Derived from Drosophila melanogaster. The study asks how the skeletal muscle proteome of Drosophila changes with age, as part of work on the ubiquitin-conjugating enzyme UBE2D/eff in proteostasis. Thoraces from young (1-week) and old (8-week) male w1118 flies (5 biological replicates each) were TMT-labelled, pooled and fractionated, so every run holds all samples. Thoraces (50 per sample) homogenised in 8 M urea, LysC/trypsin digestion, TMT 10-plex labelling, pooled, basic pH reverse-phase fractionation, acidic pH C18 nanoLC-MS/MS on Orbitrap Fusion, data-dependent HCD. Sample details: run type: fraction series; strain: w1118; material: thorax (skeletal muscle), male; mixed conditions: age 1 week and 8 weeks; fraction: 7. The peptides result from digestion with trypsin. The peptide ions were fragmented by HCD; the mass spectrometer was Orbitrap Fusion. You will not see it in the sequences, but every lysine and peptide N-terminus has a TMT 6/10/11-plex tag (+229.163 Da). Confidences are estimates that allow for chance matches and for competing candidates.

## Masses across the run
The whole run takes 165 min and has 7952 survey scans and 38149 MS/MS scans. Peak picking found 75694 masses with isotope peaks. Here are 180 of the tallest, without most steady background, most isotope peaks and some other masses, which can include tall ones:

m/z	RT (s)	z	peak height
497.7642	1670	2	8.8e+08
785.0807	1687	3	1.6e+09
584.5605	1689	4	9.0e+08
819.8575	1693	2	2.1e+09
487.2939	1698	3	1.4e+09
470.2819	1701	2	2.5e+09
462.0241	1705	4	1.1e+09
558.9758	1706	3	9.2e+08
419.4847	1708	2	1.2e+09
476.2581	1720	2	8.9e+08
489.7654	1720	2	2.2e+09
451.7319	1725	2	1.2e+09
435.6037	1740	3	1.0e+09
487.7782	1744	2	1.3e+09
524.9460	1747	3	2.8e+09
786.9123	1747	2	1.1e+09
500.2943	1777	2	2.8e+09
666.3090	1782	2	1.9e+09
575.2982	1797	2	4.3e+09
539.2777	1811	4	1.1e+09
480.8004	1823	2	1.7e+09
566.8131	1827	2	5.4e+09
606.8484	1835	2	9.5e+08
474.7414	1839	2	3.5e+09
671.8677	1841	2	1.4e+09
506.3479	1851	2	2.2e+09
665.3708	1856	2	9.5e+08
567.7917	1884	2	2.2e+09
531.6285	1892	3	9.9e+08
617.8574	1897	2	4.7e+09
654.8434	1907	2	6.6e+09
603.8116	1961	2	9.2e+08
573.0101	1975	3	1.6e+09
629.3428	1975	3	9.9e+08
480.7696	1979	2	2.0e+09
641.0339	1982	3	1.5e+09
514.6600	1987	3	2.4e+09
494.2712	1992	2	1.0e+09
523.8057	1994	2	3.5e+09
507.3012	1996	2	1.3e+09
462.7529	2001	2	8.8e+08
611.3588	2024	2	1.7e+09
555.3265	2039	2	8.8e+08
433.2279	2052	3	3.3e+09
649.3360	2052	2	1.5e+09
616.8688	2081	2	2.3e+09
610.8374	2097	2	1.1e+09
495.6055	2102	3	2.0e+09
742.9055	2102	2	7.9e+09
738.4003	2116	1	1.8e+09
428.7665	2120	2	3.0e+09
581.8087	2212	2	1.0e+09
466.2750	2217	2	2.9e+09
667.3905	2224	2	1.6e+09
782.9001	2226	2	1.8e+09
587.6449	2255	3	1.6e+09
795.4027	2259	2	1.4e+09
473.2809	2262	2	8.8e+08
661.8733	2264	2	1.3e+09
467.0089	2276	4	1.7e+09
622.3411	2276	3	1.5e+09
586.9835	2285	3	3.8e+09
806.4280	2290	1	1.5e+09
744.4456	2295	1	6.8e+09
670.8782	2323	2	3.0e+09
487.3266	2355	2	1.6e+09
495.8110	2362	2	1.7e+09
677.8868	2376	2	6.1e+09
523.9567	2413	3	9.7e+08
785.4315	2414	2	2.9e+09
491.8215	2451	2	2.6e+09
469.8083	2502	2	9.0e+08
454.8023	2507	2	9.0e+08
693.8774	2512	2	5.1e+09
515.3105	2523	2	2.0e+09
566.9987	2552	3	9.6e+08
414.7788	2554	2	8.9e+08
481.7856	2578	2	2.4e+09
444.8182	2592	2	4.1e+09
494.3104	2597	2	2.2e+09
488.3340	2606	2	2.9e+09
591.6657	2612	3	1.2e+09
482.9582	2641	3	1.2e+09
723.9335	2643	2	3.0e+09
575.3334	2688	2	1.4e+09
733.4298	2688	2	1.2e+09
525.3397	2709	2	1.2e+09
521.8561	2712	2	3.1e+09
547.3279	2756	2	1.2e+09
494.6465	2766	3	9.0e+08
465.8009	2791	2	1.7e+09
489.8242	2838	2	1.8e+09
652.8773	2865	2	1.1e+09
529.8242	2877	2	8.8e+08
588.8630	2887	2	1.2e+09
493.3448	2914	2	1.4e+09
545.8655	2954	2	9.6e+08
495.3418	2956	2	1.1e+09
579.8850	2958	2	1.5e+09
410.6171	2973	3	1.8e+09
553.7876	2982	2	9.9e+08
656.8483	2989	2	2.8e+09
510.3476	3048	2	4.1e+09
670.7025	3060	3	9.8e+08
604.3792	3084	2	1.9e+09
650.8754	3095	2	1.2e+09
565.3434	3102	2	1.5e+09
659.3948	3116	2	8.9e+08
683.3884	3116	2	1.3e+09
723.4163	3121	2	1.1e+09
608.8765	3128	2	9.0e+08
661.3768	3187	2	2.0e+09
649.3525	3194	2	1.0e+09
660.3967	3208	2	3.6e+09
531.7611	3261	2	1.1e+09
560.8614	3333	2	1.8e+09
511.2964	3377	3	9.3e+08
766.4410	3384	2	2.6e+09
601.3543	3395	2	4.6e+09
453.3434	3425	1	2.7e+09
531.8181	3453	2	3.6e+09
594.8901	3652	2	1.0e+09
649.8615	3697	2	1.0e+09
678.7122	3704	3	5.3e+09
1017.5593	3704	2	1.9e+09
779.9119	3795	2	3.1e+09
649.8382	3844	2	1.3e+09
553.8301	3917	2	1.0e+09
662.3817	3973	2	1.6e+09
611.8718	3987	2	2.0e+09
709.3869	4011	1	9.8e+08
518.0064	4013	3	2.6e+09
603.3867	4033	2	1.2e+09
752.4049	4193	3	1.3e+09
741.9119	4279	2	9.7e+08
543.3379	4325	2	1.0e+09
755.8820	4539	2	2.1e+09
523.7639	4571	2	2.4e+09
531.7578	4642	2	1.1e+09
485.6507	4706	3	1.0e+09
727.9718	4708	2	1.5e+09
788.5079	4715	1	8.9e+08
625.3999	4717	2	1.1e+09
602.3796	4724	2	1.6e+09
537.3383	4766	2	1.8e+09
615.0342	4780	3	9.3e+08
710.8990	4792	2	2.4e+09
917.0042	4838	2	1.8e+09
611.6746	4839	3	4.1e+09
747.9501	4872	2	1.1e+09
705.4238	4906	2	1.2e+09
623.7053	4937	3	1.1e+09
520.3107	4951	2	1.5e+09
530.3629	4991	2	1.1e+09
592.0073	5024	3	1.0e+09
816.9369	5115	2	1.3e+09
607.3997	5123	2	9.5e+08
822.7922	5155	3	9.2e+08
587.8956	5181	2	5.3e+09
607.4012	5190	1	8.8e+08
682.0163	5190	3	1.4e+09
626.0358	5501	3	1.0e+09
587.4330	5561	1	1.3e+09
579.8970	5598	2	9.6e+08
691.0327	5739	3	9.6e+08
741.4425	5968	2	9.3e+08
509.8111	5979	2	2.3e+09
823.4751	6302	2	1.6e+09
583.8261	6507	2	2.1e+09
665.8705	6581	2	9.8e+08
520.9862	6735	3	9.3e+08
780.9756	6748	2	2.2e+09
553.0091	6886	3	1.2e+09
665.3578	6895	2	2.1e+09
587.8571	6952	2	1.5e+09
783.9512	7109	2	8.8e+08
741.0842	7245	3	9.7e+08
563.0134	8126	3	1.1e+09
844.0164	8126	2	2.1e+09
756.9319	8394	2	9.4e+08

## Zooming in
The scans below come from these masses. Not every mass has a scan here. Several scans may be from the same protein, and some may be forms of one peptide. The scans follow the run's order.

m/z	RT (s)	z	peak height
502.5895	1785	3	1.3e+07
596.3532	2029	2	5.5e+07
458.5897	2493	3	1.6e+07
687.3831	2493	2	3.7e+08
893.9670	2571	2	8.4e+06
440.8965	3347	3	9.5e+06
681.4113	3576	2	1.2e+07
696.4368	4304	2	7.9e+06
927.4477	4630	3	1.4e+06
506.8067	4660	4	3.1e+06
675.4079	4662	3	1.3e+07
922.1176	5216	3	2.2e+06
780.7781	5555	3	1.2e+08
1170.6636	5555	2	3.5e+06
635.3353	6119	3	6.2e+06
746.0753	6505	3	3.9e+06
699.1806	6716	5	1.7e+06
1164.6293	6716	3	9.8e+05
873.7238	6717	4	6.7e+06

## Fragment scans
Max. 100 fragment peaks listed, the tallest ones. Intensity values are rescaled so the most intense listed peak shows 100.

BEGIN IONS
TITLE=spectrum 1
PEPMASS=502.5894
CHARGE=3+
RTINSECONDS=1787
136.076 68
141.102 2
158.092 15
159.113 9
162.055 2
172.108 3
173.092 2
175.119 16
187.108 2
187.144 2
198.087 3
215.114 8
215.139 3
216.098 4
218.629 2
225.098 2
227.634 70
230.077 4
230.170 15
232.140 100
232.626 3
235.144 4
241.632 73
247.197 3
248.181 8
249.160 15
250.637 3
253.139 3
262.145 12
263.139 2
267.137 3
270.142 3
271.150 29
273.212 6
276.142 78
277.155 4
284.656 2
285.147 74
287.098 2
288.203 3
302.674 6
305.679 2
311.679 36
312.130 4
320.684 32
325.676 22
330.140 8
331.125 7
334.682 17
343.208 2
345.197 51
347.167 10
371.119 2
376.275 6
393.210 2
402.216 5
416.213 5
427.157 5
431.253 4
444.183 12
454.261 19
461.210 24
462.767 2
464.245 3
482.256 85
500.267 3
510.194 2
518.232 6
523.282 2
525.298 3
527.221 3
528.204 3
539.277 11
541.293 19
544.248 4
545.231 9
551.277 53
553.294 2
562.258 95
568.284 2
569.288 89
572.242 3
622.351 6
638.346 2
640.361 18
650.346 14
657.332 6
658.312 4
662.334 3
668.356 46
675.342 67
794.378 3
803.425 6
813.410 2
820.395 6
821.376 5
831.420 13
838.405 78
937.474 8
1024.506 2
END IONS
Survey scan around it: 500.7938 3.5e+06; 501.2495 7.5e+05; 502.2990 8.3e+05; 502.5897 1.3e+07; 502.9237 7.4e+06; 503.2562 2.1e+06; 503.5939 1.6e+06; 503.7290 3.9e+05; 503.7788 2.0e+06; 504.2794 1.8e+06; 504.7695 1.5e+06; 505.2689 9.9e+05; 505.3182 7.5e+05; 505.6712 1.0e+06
Annotated peaks:
y1 +R	175.119
y2 +G	232.140
y3 +D	347.167
y4 +N	461.210
y5 +T	562.258
y6 +L	675.342
y7 +Y	838.405
y8 +V	937.474
y9 +S	1024.506
b1 +D	345.197
b2 +H	482.256
b2^2	241.632
b3 +S	569.288
b3^2	285.147
b4 +V	668.356
b4^2	334.682
b5 +Y	831.420
b5^2	416.213
b7^2 +LT	523.282
y1-17	158.092
y2-17	215.114
y3-17	330.140
y4-17	444.183
y5-18	544.248
y5-17	545.231
y6-18	657.332
y6-17	658.312
y7-18	820.395
y7-17	821.376
b2-18	464.245
b2-18^2	232.626
b3-18	551.277
b3-18^2	276.142
b4-18	650.346
b4-18^2	325.676
b5-18	813.410
a2	454.261
a3	541.293
a4	640.361
a5	803.425
int. SV-28	159.113
int. SV	187.108
int. LT-28	187.144
int. TN-18	198.087
int. LT	215.139
int. TN	216.098
int. HS	225.098
int. ND	230.077
int. VY-28	235.144
int. YL-28	249.160
int. VY	263.139
int. YL	277.155
int. NDG	287.098
int. TND	331.125
immonium Y	136.076
tag ion	230.170
Best hit: DHSVYLTNDGR
P(correct): 99%
Protein: Aspartate aminotransferase (Got2-RA, H5V866)

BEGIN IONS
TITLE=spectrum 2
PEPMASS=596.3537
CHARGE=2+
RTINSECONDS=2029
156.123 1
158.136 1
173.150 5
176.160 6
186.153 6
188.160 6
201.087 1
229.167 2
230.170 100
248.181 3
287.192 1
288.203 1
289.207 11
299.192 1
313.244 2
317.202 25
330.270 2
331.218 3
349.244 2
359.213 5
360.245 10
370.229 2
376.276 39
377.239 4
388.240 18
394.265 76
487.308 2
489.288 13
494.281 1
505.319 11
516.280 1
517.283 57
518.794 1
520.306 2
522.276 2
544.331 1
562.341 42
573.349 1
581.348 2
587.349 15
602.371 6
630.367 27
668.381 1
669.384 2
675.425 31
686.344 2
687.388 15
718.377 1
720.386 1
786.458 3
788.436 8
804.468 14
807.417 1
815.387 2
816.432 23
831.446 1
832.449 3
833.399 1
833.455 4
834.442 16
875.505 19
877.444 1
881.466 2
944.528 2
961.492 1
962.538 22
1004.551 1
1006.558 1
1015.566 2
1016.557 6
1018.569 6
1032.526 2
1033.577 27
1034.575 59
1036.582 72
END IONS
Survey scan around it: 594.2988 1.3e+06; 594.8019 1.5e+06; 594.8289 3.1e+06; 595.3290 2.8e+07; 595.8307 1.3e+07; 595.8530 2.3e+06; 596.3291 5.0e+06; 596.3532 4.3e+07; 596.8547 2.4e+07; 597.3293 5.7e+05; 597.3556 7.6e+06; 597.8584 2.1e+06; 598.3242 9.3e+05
Annotated peaks:
y1 +K	376.276
y2 +E	505.319
y3 +G	562.341
y4 +L	675.425
y5 +E	804.468
y6 +A	875.505
b1 +S	317.202
b2 +A	388.240
b3 +E	517.283
b4 +L	630.367
b5 +G	687.388
b6 +E	816.432
y2-18	487.308
y3-18	544.331
y5-18	786.458
b2-18	370.229
b5-18	669.384
a1	289.207
a2	360.245
a3	489.288
a4	602.371
a6	788.436
precursor-18^2	587.349
int. AE	201.087
tag ion	230.170
Best hit: SAELGEK
P(correct): 99%
Protein: RE66761p (Tom70, Q8MT29)

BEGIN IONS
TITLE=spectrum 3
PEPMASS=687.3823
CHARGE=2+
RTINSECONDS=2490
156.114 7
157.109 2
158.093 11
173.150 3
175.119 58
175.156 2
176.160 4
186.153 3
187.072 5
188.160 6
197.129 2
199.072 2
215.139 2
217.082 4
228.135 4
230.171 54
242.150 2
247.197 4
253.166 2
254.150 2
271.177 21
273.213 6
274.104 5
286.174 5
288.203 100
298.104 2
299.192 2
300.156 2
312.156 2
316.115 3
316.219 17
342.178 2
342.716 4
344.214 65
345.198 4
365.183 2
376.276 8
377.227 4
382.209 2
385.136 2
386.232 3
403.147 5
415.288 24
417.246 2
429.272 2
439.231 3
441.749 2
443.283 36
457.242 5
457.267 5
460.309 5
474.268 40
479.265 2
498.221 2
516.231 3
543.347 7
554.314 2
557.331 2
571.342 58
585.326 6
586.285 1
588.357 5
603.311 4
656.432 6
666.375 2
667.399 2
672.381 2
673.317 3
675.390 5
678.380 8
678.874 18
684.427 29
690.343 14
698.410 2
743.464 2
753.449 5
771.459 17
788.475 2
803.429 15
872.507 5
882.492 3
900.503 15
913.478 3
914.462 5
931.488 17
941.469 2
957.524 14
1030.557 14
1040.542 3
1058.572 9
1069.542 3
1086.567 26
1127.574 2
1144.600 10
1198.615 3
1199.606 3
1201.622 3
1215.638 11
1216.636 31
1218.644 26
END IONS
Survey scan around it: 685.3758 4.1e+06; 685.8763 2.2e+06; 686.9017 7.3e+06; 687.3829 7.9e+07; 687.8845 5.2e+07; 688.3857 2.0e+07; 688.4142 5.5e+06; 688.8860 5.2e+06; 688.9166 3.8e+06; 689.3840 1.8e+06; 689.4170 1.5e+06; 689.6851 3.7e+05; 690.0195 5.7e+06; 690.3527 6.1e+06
Annotated peaks:
y1 +R	175.119
y2 +I	288.203
y3 +E	417.246
y4 +G	474.268
y5 +E	603.311
y6 +S	690.343
y7 +L	803.429
y8 +Q	931.488
y9 +V	1030.557
b1 +N	344.214
b2 +V	443.283
b3 +Q	571.342
b4 +L	684.427
b5 +S	771.459
b6 +E	900.503
b7 +G	957.524
b8 +E	1086.567
y1-18	157.109
y1-17	158.093
y2-17	271.177
y4-17	457.242
y5-17	586.285
y6-17	673.317
y8-18	913.478
y8-17	914.462
b3-17	554.314
b4-17	667.399
b5-18	753.449
b6-18	882.492
b8-17	1069.542
a1	316.219
a2	415.288
a3	543.347
a4	656.432
a5	743.464
a6	872.507
a8	1058.572
precursor-18^2	678.380
precursor-17^2	678.874
int. EG	187.072
int. SE-18	199.072
int. SE	217.082
int. VQ	228.135
int. QL	242.150
int. SEG	274.104
int. EGE-18	298.104
int. GEI	300.156
int. EGE	316.115
int. SEGE	403.147
tag ion	230.171
Best hit: NVQLSEGEIR
P(correct): 99%
Protein: Serine/threonine-protein phosphatase alpha-3 isoform (Pp1-13C, Q05547) (or a close relative)

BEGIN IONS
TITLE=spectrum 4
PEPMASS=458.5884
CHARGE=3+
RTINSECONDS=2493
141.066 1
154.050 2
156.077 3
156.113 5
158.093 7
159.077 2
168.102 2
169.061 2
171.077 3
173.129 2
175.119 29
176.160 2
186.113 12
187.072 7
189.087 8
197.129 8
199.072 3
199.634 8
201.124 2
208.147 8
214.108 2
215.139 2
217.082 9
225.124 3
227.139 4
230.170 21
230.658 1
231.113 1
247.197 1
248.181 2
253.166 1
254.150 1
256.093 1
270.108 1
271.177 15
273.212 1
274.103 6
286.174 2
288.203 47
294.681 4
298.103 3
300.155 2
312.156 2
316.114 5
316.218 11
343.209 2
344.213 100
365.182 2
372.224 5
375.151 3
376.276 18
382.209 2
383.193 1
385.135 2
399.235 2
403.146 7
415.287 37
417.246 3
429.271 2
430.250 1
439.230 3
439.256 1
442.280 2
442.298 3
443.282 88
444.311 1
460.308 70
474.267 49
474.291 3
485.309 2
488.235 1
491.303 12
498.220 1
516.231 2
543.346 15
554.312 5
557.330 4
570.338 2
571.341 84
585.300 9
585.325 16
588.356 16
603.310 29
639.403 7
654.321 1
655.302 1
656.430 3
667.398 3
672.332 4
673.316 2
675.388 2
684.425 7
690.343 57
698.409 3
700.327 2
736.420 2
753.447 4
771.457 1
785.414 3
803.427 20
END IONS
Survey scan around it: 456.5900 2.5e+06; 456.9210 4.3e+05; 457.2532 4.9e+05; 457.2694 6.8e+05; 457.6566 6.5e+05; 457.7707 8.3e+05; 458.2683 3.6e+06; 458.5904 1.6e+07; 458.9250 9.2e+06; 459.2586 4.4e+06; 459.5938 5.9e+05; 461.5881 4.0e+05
Same neutral mass as scan 3, in a different charge state and at about the same time. Recurring here: that scan's b5, y1, y2, y3, y4, y5, y6 and y7.
Annotated peaks:
y1 +R	175.119
y2 +I	288.203
y3 +E	417.246
y4 +G	474.267
y5 +E	603.310
y6 +S	690.343
y7 +L	803.427
b1 +N	344.213
b2 +V	443.282
b3 +Q	571.341
b4 +L	684.425
b5 +S	771.457
y1-17	158.093
y2-17	271.177
y3-18	399.235
y5-18	585.300
y6-18	672.332
y6-17	673.316
y7-18	785.414
b3-17	554.312
b4-17	667.398
b5-18	753.447
a1	316.218
a2	415.287
a3	543.346
a4	656.430
int. EG-28	159.077
int. EG-18	169.061
int. LS-28	173.129
int. EG	187.072
int. SE-28	189.087
int. SE-18	199.072
int. LS	201.124
int. SE	217.082
int. SEG-18	256.093
int. SEG	274.103
int. EGE-18	298.103
int. GEI	300.155
int. EGE	316.114
int. SEGE	403.146
tag ion	230.170
Best hit: NVQLSEGEIR
P(correct): 90%
Protein: Serine/threonine-protein phosphatase alpha-3 isoform (Pp1-13C, Q05547) (or a close relative)

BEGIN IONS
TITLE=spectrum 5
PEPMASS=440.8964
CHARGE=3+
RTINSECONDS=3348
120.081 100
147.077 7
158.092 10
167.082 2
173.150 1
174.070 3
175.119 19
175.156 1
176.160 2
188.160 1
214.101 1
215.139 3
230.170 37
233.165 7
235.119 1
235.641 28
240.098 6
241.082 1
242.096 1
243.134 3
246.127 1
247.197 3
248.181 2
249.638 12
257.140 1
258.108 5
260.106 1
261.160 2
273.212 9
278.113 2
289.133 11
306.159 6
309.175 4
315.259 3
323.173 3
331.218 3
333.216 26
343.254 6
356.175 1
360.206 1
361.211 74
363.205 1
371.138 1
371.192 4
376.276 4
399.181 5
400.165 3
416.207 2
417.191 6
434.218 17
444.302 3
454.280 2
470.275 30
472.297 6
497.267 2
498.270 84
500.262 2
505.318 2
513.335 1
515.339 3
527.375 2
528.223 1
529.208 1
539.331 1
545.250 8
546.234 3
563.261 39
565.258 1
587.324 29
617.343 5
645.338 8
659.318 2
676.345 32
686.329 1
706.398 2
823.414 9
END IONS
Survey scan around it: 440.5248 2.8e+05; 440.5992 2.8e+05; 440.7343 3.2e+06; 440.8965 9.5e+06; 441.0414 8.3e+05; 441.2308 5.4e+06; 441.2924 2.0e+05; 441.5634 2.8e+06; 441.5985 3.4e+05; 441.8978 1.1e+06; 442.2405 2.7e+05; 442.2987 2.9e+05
Annotated peaks:
y1 +R	175.119
y2 +M	306.159
y3 +Q	434.218
y4 +E	563.261
y5 +L	676.345
y6 +F	823.414
b1 +M	361.211
b2 +H	498.270
b2^2	249.638
b3 +F	645.338
b3^2	323.173
y1-17	158.092
y2-17	289.133
y3-18	416.207
y3-17	417.191
y4-18	545.250
y4-17	546.234
y5-17	659.318
a1	333.216
a2	470.275
a3	617.343
int. LE-28	215.139
int. FL-28	233.165
int. EQ-18	240.098
int. LE	243.134
int. EQ	258.108
int. QM	260.106
int. FL	261.160
int. LEQ	371.192
immonium F	120.081
tag ion	230.170
Best hit: MHFLEQMR
P(correct): 99%
Protein: Protein krasavietz (kra, Q9VNE2)

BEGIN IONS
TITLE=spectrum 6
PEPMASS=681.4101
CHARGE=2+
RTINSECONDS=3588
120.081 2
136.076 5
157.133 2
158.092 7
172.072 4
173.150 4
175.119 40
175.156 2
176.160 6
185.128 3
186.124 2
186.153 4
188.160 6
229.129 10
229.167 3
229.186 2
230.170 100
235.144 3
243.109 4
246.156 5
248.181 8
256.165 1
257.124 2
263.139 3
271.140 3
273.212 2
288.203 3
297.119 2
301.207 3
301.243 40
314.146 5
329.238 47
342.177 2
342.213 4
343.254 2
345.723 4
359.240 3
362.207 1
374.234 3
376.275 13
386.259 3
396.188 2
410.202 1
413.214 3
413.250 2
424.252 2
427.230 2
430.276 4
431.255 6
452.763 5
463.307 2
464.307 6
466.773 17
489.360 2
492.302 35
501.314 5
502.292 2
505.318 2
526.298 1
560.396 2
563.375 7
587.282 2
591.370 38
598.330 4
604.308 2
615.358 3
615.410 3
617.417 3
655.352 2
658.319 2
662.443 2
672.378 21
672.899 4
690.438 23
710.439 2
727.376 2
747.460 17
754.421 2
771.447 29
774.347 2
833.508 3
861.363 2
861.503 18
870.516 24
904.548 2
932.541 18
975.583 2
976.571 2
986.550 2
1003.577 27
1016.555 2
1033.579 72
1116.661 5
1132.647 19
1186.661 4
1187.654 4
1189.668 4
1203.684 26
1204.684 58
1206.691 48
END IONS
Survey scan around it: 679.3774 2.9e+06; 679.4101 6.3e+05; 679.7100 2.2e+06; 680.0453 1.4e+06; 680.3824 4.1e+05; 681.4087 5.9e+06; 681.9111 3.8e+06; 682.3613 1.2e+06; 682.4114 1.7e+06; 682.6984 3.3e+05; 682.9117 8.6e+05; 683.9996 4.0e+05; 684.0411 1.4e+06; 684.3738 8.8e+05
Annotated peaks:
y1 +R	175.119
y2 +A	246.156
y3 +I	359.240
y4 +A	430.276
y5 +A	501.314
y6 +N	615.358
y7 +G	672.378
y8 +V	771.447
y9 +V	870.516
y10 +Y	1033.579
b1 +V	329.238
b2 +Y	492.302
b3 +V	591.370
b4 +V	690.438
b5 +G	747.460
b6 +N	861.503
b7 +A	932.541
b8 +A	1003.577
b9 +I	1116.661
y1-17	158.092
y2-17	229.129
y3-17	342.213
y4-17	413.250
y6-17	598.330
y7-17	655.352
y8-17	754.421
y10-17	1016.555
b8-17	986.550
a1	301.243
a2	464.307
a3	563.375
a4	662.443
a6	833.508
a7	904.548
a8	975.583
precursor-17^2	672.899
int. AI-28	157.133
int. GN	172.072
int. AI	185.128
int. YV-28	235.144
int. GNA	243.109
int. VVG	256.165
int. NAA	257.124
int. YV	263.139
int. VGN	271.140
int. GNAA	314.146
int. VGNA	342.177
int. YVV	362.207
immonium Y	136.076
tag ion	230.170
Best hit: VYVVGNAAIAR
P(correct): 99%
Protein: GH10306p (Dmel\CG5577, Q8SXC0)

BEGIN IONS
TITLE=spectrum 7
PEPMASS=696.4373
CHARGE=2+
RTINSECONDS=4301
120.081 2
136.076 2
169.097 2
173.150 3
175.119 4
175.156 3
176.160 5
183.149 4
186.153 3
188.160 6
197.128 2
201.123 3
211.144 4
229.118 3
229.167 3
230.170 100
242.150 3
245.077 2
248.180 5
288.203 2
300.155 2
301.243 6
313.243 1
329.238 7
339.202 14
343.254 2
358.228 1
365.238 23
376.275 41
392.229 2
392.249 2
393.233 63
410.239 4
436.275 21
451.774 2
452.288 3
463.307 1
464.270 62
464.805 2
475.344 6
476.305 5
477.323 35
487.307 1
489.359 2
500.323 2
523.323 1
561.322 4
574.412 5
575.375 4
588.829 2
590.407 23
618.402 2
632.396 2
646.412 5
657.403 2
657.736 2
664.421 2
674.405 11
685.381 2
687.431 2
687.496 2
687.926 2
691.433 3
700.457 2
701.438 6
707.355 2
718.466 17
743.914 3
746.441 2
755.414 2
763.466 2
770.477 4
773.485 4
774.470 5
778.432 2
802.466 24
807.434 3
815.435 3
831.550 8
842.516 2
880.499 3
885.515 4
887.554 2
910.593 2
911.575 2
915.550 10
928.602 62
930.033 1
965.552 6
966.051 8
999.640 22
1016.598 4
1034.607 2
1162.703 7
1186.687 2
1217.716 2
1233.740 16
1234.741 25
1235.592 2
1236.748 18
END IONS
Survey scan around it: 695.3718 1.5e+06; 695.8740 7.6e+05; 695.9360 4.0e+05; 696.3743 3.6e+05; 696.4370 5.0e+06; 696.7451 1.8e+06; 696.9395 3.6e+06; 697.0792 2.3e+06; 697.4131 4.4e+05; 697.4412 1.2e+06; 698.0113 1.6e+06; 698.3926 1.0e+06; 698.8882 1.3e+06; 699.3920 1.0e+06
Annotated peaks:
y1 +K	376.275
y2 +T	477.323
y3 +I	590.407
y4 +Q	718.466
y5 +L	831.550
y6 +P	928.602
y6^2	464.805
y7 +A	999.640
y7^2	500.323
b1 +Y	393.233
b2 +A	464.270
b3 +P	561.322
b4 +L	674.405
b5 +Q	802.466
b6 +I	915.550
b7 +T	1016.598
y4-18	700.457
y4-17	701.438
y6-18	910.593
y6-17	911.575
a1	365.238
a2	436.275
a4	646.412
a5	774.470
a6	887.554
precursor-18^2	687.431
precursor-17^2	687.926
int. AP	169.097
int. PL-28	183.149
int. PL	211.144
int. LQ	242.150
int. PLQ	339.202
int. APLQ	410.239
int. PLQI	452.288
immonium Y	136.076
tag ion	230.170
Best hit: YAPLQITK
P(correct): 99%
Protein: Uncharacterized protein, isoform D (Dmel\CG2698, A0A0B4K6B9)

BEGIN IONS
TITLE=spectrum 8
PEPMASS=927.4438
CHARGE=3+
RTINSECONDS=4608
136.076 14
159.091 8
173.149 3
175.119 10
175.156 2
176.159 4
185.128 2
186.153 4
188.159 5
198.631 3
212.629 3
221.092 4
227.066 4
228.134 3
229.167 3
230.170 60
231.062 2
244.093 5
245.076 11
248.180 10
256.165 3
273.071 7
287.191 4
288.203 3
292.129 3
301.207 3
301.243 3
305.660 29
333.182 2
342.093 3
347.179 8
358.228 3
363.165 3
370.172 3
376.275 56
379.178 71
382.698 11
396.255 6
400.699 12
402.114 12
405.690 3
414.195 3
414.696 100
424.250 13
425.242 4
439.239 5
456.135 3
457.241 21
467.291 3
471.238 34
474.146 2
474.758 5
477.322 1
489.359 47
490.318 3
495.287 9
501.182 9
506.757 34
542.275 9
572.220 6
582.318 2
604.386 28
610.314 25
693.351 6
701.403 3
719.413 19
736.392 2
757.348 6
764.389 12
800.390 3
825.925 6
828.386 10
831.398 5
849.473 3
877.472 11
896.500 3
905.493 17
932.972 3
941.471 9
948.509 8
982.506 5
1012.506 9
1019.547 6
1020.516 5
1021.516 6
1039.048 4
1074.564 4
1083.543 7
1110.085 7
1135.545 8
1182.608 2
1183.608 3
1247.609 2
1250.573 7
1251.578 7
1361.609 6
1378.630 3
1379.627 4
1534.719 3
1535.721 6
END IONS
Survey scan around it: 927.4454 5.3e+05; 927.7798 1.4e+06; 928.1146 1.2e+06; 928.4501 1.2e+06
Annotated peaks:
y1 +K	376.275
y2 +I	489.359
y3 +D	604.386
y4 +D	719.413
y5 +W	905.493
y6 +D	1020.516
y7 +D	1135.545
y8 +D	1250.573
y9 +Q	1378.630
y11 +GV	1534.719
b1 +G	287.191
b2 +H	424.250
b2^2	212.629
b3 +A	495.287
b4 +D	610.314
b4^2	305.660
b5 +M(+15.99)	757.348
b5^2	379.178
b6 +A	828.386
b6^2	414.696
b7 +L	941.471
b7^2	471.238
b8 +A	1012.506
b8^2	506.757
b9 +A	1083.543
b9^2	542.275
y4-18	701.403
y9-17	1361.609
b5-64	693.351
b5-18^2	370.172
b6-64	764.389
b6-18^2	405.690
b7-64	877.472
b8-64	948.509
b9-64	1019.547
b10-64	1182.608
a2	396.255
a3	467.291
a4	582.318
a6	800.390
int. AL	185.128
int. YG	221.092
int. VQ	228.134
int. DD	231.062
int. QD	244.093
int. ALA	256.165
int. AYG	292.129
int. AAYG	363.165
int. QDDD	474.146
immonium Y	136.076
immonium W	159.091
tag ion	230.170
y6 M+1	1021.516
y8 M+1	1251.578
y9 M+1	1379.627
Best hit: GHADM(+15.99)ALAAYGVQDDDWDDIK
P(correct): 99%
Protein: Retrovirus-related Gag polyprotein from transposon opus (gag, Q8I7Q0)

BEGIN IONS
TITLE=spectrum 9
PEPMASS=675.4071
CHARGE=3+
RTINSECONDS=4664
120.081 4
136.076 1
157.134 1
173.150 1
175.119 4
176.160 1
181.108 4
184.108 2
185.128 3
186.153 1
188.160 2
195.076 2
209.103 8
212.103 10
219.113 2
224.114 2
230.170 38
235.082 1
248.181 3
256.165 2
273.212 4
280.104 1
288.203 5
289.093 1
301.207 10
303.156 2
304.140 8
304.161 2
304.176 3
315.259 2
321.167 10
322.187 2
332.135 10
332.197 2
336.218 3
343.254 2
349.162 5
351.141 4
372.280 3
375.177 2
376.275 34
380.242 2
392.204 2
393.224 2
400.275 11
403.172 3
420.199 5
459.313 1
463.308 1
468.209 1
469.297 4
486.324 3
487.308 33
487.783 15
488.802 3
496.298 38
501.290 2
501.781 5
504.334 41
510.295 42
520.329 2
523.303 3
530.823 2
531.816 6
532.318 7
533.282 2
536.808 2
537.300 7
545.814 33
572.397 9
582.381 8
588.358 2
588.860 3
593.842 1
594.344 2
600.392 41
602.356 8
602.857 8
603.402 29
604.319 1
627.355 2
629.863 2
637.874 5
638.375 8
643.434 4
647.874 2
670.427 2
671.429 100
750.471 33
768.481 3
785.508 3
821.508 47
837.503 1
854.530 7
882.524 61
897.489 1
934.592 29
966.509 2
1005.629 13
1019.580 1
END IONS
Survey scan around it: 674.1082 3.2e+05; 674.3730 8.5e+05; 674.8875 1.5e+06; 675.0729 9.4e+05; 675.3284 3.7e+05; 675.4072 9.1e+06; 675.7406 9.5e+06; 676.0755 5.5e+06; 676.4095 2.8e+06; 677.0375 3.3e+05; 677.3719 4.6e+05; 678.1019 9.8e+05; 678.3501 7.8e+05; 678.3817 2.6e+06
Annotated peaks:
y1 +K	376.275
y2 +Q	504.334
y3 +V	603.402
y4 +F	750.471
y5 +A	821.508
y6 +I	934.592
y7 +A	1005.629
b1 +A	301.207
b2 +V	400.275
b3 +S	487.308
b4 +I	600.392
b5 +A	671.429
b6 +P	768.481
b7 +N	882.524
b8 +H	1019.580
b8^2	510.295
b9^2 +A	545.814
b10^2 +I	602.356
b11^2 +A	637.874
y2-18	486.324
b3-18	469.297
b4-18	582.381
b8-18^2	501.290
b8-17^2	501.781
b9-18^2	536.808
b9-17^2	537.300
b10-17^2	593.842
a1	273.212
a2	372.280
a3	459.313
a4	572.397
a5	643.434
a7	854.530
int. IA-28	157.134
int. HA-28	181.108
int. PN-28	184.108
int. IA	185.128
int. HA	209.103
int. PN	212.103
int. AF	219.113
int. AIA	256.165
int. HAI	322.187
int. IAF	332.197
int. PNH	349.162
int. HAIA	393.224
int. APNH	420.199
int. PNHAI	533.282
int. PNHAIA	604.319
immonium F	120.081
tag ion	230.170
b10^2 M+1	602.857
b11^2 M+1	638.375
Best hit: AVSIAPNHAIAFVQK
P(correct): 99%
Protein: RE66761p (Tom70, Q8MT29)

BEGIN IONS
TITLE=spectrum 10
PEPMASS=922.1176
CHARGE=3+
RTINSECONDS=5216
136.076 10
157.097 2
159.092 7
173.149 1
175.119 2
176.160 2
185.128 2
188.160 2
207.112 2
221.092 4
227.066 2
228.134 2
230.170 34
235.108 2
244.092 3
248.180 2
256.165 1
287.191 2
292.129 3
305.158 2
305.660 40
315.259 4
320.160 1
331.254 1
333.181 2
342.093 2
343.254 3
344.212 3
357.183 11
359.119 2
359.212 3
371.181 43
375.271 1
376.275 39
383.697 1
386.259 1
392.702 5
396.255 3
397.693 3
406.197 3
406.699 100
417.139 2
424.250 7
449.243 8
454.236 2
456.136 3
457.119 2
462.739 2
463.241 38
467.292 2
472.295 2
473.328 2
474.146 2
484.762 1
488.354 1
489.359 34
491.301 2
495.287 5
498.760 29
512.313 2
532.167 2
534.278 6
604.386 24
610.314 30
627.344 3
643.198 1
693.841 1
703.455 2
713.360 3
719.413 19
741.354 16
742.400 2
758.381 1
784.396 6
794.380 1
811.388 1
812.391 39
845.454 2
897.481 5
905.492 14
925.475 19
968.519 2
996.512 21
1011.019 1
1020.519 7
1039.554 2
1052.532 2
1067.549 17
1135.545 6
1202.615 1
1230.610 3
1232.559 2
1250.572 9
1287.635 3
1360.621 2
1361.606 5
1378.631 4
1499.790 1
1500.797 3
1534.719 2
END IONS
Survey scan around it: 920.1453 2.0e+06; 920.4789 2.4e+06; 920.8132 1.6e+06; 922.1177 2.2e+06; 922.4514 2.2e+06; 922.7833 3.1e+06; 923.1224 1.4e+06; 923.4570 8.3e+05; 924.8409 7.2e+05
Relative to scan 8, this peptide measures about 15.98 Da lighter. Shared peaks include scan 8's y3, y4, y5, y6, y7, y8, y9 and y11. Moved by the same mass, divided by the ion's charge: that scan's b5 to 741.354, b5^2 to 371.181, b6 to 812.391, b6^2 to 406.699, b7 to 925.475.
Annotated peaks:
y1 +K	376.275
y2 +I	489.359
y3 +D	604.386
y4 +D	719.413
y5 +W	905.492
y6 +D	1020.519
y7 +D	1135.545
y8 +D	1250.572
y9 +Q	1378.631
y11 +GV	1534.719
b1 +G	287.191
b2 +H	424.250
b3 +A	495.287
b4 +D	610.314
b4^2	305.660
b5 +M	741.354
b5^2	371.181
b6 +A	812.391
b6^2	406.699
b7 +L	925.475
b7^2	463.241
b8 +A	996.512
b8^2	498.760
b9 +A	1067.549
b9^2	534.278
b10 +Y	1230.610
b11 +G	1287.635
y8-18	1232.559
y9-18	1360.621
y9-17	1361.606
b6-18	794.380
b6-18^2	397.693
b7-18^2	454.236
a2	396.255
a3	467.292
a5	713.360
a6	784.396
a7	897.481
a8	968.519
a9	1039.554
a10	1202.615
int. GV	157.097
int. AL	185.128
int. AY-28	207.112
int. YG	221.092
int. VQ	228.134
int. AY	235.108
int. QD	244.092
int. ALA	256.165
int. AYG	292.129
int. YGV	320.160
int. QDD	359.119
int. DDW	417.139
int. QDDD	474.146
int. DDDW	532.167
immonium Y	136.076
immonium W	159.092
tag ion	230.170
Best hit: GHADMALAAYGVQDDDWDDIK
P(correct): 99%
Protein: Retrovirus-related Gag polyprotein from transposon opus (gag, Q8I7Q0)

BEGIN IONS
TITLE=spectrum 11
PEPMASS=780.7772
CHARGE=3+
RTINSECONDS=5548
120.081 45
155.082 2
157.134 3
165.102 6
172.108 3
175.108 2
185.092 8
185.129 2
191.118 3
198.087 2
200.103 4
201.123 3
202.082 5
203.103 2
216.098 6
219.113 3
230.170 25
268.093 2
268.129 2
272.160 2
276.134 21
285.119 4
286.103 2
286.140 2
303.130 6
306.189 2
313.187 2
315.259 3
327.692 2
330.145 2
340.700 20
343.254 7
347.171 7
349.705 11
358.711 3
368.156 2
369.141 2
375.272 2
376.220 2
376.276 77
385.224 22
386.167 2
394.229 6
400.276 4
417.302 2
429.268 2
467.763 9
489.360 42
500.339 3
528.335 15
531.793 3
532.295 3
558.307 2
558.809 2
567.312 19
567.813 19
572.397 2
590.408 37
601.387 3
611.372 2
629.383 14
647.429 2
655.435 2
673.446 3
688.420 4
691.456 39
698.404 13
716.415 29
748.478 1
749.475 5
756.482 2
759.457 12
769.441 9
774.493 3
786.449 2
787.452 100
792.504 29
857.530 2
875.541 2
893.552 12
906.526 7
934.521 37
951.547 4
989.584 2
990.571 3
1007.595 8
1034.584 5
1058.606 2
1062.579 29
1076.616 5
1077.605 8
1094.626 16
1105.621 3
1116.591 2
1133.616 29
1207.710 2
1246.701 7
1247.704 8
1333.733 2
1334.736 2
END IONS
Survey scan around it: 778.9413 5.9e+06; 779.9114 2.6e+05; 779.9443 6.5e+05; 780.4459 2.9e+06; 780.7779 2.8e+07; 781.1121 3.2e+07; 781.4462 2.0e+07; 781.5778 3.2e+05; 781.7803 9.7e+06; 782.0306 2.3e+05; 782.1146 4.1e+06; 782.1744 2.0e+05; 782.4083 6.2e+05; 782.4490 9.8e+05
Annotated peaks:
y1 +K	376.276
y2 +I	489.360
y3 +T	590.408
y4 +T	691.456
y5 +T	792.504
y6 +T	893.552
y7 +N	1007.595
y8 +S	1094.626
y9 +I	1207.710
b1 +L	343.254
b2 +G	400.276
b3 +Q	528.335
b4 +T	629.383
b5 +S	716.415
b6 +A	787.452
b7 +F	934.521
b8 +Q	1062.579
b9 +A	1133.616
b10 +I	1246.701
b11 +S	1333.733
y3-18	572.397
y4-18	673.446
y5-18	774.493
y6-18	875.541
y7-18	989.584
y7-17	990.571
y8-18	1076.616
y8-17	1077.605
b4-18	611.372
b5-18	698.404
b6-18	769.441
b9-17	1116.591
a1	315.259
a3	500.339
a4	601.387
a5	688.420
a6	759.457
a7	906.526
a8	1034.584
a9	1105.621
int. AI-28	157.134
int. QA-28	172.108
int. TT-28	175.108
int. TT-18	185.092
int. AI	185.129
int. AF-28	191.118
int. NT-18	198.087
int. QA	200.103
int. IS	201.123
int. SN	202.082
int. TT	203.103
int. NT	216.098
int. AF	219.113
int. AIS	272.160
int. FQ	276.134
int. SNT-18	285.119
int. SNT	303.130
int. QAI	313.187
int. AFQ	347.171
immonium F	120.081
tag ion	230.170
b10 M+1	1247.704
b11 M+1	1334.736
Best hit: LGQTSAFQAISNTTTTIK
P(correct): 99%
Protein: Mitochondrial import inner membrane translocase subunit TIM44 (CG11779-RA, H5V8E8)

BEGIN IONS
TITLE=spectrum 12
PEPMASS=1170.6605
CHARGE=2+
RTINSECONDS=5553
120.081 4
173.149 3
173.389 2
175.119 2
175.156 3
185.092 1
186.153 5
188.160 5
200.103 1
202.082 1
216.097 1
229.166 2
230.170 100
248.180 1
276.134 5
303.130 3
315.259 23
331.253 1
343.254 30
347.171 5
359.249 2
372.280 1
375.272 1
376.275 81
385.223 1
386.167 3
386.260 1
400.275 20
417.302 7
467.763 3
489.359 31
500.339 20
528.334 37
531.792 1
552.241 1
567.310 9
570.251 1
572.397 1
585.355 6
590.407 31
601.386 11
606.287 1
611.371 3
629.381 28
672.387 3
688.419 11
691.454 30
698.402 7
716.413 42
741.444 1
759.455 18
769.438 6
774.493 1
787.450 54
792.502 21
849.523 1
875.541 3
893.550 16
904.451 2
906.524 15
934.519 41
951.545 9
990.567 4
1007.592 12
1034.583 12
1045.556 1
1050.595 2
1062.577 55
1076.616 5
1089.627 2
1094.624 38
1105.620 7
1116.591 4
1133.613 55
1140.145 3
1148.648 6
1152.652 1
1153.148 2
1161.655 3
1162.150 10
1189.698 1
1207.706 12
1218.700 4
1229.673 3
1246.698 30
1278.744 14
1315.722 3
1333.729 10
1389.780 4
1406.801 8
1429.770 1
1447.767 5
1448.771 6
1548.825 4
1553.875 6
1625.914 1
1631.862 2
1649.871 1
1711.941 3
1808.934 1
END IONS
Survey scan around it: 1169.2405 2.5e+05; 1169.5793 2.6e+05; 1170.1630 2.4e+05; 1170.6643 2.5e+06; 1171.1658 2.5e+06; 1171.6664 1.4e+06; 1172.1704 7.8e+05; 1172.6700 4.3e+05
The same neutral mass as scan 11, in a different charge state and at about the same time. Recurring here: that scan's y2, y3, y4, y5, y6, y7, y8 and y9.
Annotated peaks:
y1 +K	376.275
y2 +I	489.359
y3 +T	590.407
y4 +T	691.454
y5 +T	792.502
y6 +T	893.550
y7 +N	1007.592
y8 +S	1094.624
y9 +I	1207.706
y10 +A	1278.744
y11 +Q	1406.801
y12 +F	1553.875
y14 +SA	1711.941
b1 +L	343.254
b2 +G	400.275
b3 +Q	528.334
b4 +T	629.381
b5 +S	716.413
b6 +A	787.450
b7 +F	934.519
b8 +Q	1062.577
b9 +A	1133.613
b10 +I	1246.698
b11 +S	1333.729
b12 +N	1447.767
b13 +T	1548.825
b14 +T	1649.871
y1-17	359.249
y3-18	572.397
y5-18	774.493
y6-18	875.541
y7-17	990.567
y8-18	1076.616
y9-18	1189.698
y11-17	1389.780
b4-18	611.371
b5-18	698.402
b6-18	769.438
b8-17	1045.556
b9-17	1116.591
b10-17	1229.673
b11-18	1315.722
b12-18	1429.770
b14-18	1631.862
a1	315.259
a2	372.280
a3	500.339
a4	601.386
a5	688.419
a6	759.455
a7	906.524
a8	1034.583
a9	1105.620
a10	1218.700
precursor-18^2	1161.655
precursor-17^2	1162.150
int. QA	200.103
int. SN	202.082
int. NT	216.097
int. FQ	276.134
int. SNT	303.130
int. AFQ	347.171
immonium F	120.081
tag ion	230.170
b12 M+1	1448.771
Best hit: LGQTSAFQAISNTTTTIK
P(correct): 99%
Protein: Mitochondrial import inner membrane translocase subunit TIM44 (CG11779-RA, H5V8E8)

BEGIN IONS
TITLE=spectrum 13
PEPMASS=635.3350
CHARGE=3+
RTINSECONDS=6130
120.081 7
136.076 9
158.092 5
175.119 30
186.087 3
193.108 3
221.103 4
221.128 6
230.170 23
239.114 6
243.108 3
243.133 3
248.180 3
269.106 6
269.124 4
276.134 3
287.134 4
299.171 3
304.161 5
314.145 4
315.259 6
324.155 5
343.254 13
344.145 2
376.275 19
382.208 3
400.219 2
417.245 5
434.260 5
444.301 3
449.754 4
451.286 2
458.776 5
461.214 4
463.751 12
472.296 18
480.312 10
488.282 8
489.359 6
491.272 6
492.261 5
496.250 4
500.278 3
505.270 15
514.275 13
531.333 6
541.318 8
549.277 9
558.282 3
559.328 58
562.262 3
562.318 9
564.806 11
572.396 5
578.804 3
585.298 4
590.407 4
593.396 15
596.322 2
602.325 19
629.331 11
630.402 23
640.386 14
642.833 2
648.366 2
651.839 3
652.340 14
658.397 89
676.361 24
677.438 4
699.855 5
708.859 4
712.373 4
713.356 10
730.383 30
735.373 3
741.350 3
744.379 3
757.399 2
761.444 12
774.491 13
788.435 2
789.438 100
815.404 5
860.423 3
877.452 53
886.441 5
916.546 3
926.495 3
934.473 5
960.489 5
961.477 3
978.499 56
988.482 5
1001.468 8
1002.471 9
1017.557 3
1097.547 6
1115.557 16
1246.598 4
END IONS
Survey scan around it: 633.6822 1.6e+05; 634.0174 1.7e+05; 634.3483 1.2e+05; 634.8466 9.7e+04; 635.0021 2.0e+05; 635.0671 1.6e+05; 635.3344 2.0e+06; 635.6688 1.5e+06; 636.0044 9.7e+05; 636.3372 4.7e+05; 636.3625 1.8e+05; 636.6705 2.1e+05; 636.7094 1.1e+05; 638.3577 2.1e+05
Annotated peaks:
y1 +R	175.119
y2 +E	304.161
y3 +I	417.245
y4 +A	488.282
y5 +N	602.325
y6 +Q	730.383
y7 +F	877.452
y8 +T	978.499
y9 +H	1115.557
y9^2	558.282
y10 +M	1246.598
b1 +L	343.254
b2 +E	472.296
b3 +S	559.328
b4 +V	658.397
b5 +M	789.438
b6 +H	926.495
b6^2	463.751
b7^2 +T	514.275
b9^2 +FQ	651.839
b10^2 +N	708.859
b11^2 +A	744.379
y1-17	158.092
y2-17	287.134
y3-17	400.219
y5-17	585.298
y6-18	712.373
y6-17	713.356
y7-17	860.423
y8-18	960.489
y8-17	961.477
y9-18	1097.547
y9-18^2	549.277
b3-18	541.318
b4-18	640.386
b7-18^2	505.270
b8-18^2	578.804
b9-18^2	642.833
b10-18^2	699.855
b11-18^2	735.373
a1	315.259
a2	444.301
a3	531.333
a4	630.402
a5	761.444
precursor-18^3	629.331
int. NA	186.087
int. HT-18	221.103
int. HT	239.114
int. QN	243.108
int. IE	243.133
int. MH	269.106
int. FQ	276.134
int. NAI	299.171
int. QNA	314.145
int. FQNA	461.214
immonium F	120.081
tag ion	230.170
Best hit: LESVMHTFQNAIER
P(correct): 99%
Protein: RE66761p (Tom70, Q8MT29)
Likely co-fragmented peptide: GFQNLIDAYGVASYR, 3+, precursor 635.00. Ions: b2 434.260, y4 496.250, b3 562.318, y6 652.340, b4 676.361, y7 815.404, y8 886.441, y9 1001.468, b7 1017.557

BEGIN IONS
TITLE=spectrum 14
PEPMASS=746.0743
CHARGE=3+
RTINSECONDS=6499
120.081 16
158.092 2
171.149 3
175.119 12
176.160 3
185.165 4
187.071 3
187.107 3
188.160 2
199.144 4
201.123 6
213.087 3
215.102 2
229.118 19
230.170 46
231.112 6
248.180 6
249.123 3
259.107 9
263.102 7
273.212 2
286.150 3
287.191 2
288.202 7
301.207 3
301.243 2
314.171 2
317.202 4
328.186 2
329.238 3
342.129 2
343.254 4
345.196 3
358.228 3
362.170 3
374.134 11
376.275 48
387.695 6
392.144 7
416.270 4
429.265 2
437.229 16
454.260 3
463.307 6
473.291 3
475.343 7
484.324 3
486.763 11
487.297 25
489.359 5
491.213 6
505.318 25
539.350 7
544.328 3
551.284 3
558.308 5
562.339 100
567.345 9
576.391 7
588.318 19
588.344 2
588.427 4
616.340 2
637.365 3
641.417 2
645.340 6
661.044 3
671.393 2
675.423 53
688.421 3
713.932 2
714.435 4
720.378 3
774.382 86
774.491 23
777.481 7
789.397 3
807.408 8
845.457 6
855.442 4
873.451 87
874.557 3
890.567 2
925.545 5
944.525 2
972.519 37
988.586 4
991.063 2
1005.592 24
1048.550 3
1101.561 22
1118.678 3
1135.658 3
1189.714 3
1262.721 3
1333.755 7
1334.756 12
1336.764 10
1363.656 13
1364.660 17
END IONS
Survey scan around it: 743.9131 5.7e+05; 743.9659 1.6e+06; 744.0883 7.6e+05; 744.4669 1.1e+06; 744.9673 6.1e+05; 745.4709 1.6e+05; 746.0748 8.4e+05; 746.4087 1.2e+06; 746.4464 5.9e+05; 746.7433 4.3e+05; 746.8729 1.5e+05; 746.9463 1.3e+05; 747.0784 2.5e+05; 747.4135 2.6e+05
Annotated peaks:
y1 +K	376.275
y2 +E	505.318
y3 +G	562.339
y4 +I	675.423
y5 +V	774.491
y7 +DV	988.586
y8 +F	1135.658
b1 +S	317.202
b2 +V	416.270
b3 +G	473.291
b4 +D	588.318
b5 +G	645.340
b6 +E	774.382
b7 +V	873.451
b8 +V	972.519
b9 +E	1101.561
b11 +FD	1363.656
y3-18	544.328
b7-18	855.442
a7	845.457
a8	944.525
int. VV-28	171.149
int. GE	187.071
int. DV-28	187.107
int. VV	199.144
int. EV-28	201.123
int. DV	215.102
int. EV	229.118
int. FD	263.102
int. DVV	314.171
int. EVV	328.186
int. FDV	362.170
int. EFD-18	374.134
int. EFD	392.144
int. VEFD	491.213
immonium F	120.081
tag ion	230.170
b11 M+1	1364.660
Best hit: SVGDGEVVEFDVVIGEK
P(correct): 99%
Protein: Y-box protein (yps, O46173)

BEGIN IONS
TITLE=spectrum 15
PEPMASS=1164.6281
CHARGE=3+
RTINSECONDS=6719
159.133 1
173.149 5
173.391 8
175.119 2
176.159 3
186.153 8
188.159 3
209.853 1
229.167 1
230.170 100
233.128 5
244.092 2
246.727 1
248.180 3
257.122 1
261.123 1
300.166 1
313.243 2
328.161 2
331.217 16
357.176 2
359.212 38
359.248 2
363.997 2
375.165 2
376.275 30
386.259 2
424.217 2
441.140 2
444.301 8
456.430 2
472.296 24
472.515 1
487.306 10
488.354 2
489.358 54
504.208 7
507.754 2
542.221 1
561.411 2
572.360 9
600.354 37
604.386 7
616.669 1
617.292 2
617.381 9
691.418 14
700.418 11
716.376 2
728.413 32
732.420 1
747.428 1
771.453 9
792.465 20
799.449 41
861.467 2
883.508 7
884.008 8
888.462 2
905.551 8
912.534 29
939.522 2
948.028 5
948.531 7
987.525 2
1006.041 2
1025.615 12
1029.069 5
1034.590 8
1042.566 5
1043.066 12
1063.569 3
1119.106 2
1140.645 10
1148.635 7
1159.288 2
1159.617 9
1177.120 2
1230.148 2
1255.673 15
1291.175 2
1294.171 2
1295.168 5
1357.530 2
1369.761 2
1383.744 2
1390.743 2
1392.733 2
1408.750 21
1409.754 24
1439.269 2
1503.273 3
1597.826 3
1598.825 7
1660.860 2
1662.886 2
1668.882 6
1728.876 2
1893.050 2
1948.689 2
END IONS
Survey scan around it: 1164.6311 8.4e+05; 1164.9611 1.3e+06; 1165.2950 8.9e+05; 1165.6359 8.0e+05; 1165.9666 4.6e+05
Annotated peaks:
y1 +K	376.275
y2 +I	489.358
y3 +D	604.386
y4 +S	691.418
y5 +T	792.465
y6 +I	905.551
y7 +E	1034.590
y8 +N	1148.635
y10 +PY	1408.750
y11^2 +K	883.508
y12^2 +E	948.028
y15^2 +IND	1119.106
b1 +E	359.212
b2 +L	472.296
b3 +Q	600.354
b4 +Q	728.413
b5 +A	799.449
b6 +L	912.534
b7 +I	1025.615
b8 +D	1140.645
b9 +D	1255.673
b12 +IND	1597.826
b14^2 +EK	1042.566
b18^2	1294.171
y1-17	359.248
y10-18	1390.743
y12-17^2	939.522
a1	331.217
a2	444.301
a3	572.360
a4	700.418
a5	771.453
int. PY-28	233.128
int. NE	244.092
int. QQ	257.122
int. PY	261.123
int. QQA	328.161
int. NEI	357.176
int. PYN	375.165
int. EK	487.306
int. PYNE	504.208
int. PYNEI	617.292
int. NDEK	716.376
int. KPYN	732.420
tag ion	230.170
y11^2 M+1	884.008
y12^2 M+1	948.531
b14^2 M+1	1043.066
y10 M+1	1409.754
Best hit: ELQQALIDDINDEKPYNEITSDIK
P(correct): 99%
Protein: Protein krasavietz (kra, Q9VNE2)

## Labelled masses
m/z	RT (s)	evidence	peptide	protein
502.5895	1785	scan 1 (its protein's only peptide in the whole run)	DHSVYLTNDGR	Got2-RA (rests on one peptide)
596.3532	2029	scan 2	SAELGEK	Tom70
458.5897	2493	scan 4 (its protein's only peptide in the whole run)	NVQLSEGEIR	Pp1-13C (or a close relative) (rests on one peptide)
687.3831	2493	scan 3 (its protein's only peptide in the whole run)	NVQLSEGEIR	Pp1-13C (or a close relative) (rests on one peptide)
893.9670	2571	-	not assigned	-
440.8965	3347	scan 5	MHFLEQMR	kra
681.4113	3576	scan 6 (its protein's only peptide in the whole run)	VYVVGNAAIAR	GH10306p (Q8SXC0) (rests on one peptide)
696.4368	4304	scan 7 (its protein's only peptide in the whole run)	YAPLQITK	Uncharacterized protein, isoform D (A0A0B4K6B9) (rests on one peptide)
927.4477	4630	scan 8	GHADM(+15.99)ALAAYGVQDDDWDDIK	gag
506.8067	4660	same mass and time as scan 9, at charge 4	AVSIAPNHAIAFVQK	Tom70
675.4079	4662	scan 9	AVSIAPNHAIAFVQK	Tom70
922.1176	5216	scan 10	GHADMALAAYGVQDDDWDDIK	gag
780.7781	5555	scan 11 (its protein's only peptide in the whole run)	LGQTSAFQAISNTTTTIK	Mitochondrial import inner membrane translocase subunit TIM44 (H5V8E8) (rests on one peptide)
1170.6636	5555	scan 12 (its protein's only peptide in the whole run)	LGQTSAFQAISNTTTTIK	Mitochondrial import inner membrane translocase subunit TIM44 (H5V8E8) (rests on one peptide)
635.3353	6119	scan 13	LESVMHTFQNAIER	Tom70
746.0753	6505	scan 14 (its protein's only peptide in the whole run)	SVGDGEVVEFDVVIGEK	yps (rests on one peptide)
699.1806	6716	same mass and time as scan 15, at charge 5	ELQQALIDDINDEKPYNEITSDIK	kra
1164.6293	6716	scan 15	ELQQALIDDINDEKPYNEITSDIK	kra
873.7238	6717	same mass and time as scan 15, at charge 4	ELQQALIDDINDEKPYNEITSDIK	kra

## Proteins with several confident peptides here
- Scans 2, 9 and 13: 3 peptides of RE66761p (Tom70, Q8MT29). These scans cover residues 77-83, 394-408 and 425-438 of its 589 residues.
- Scans 5 and 15: 2 peptides of Protein krasavietz (kra, Q9VNE2). These scans cover residues 257-280 and 392-399 of its 422 residues.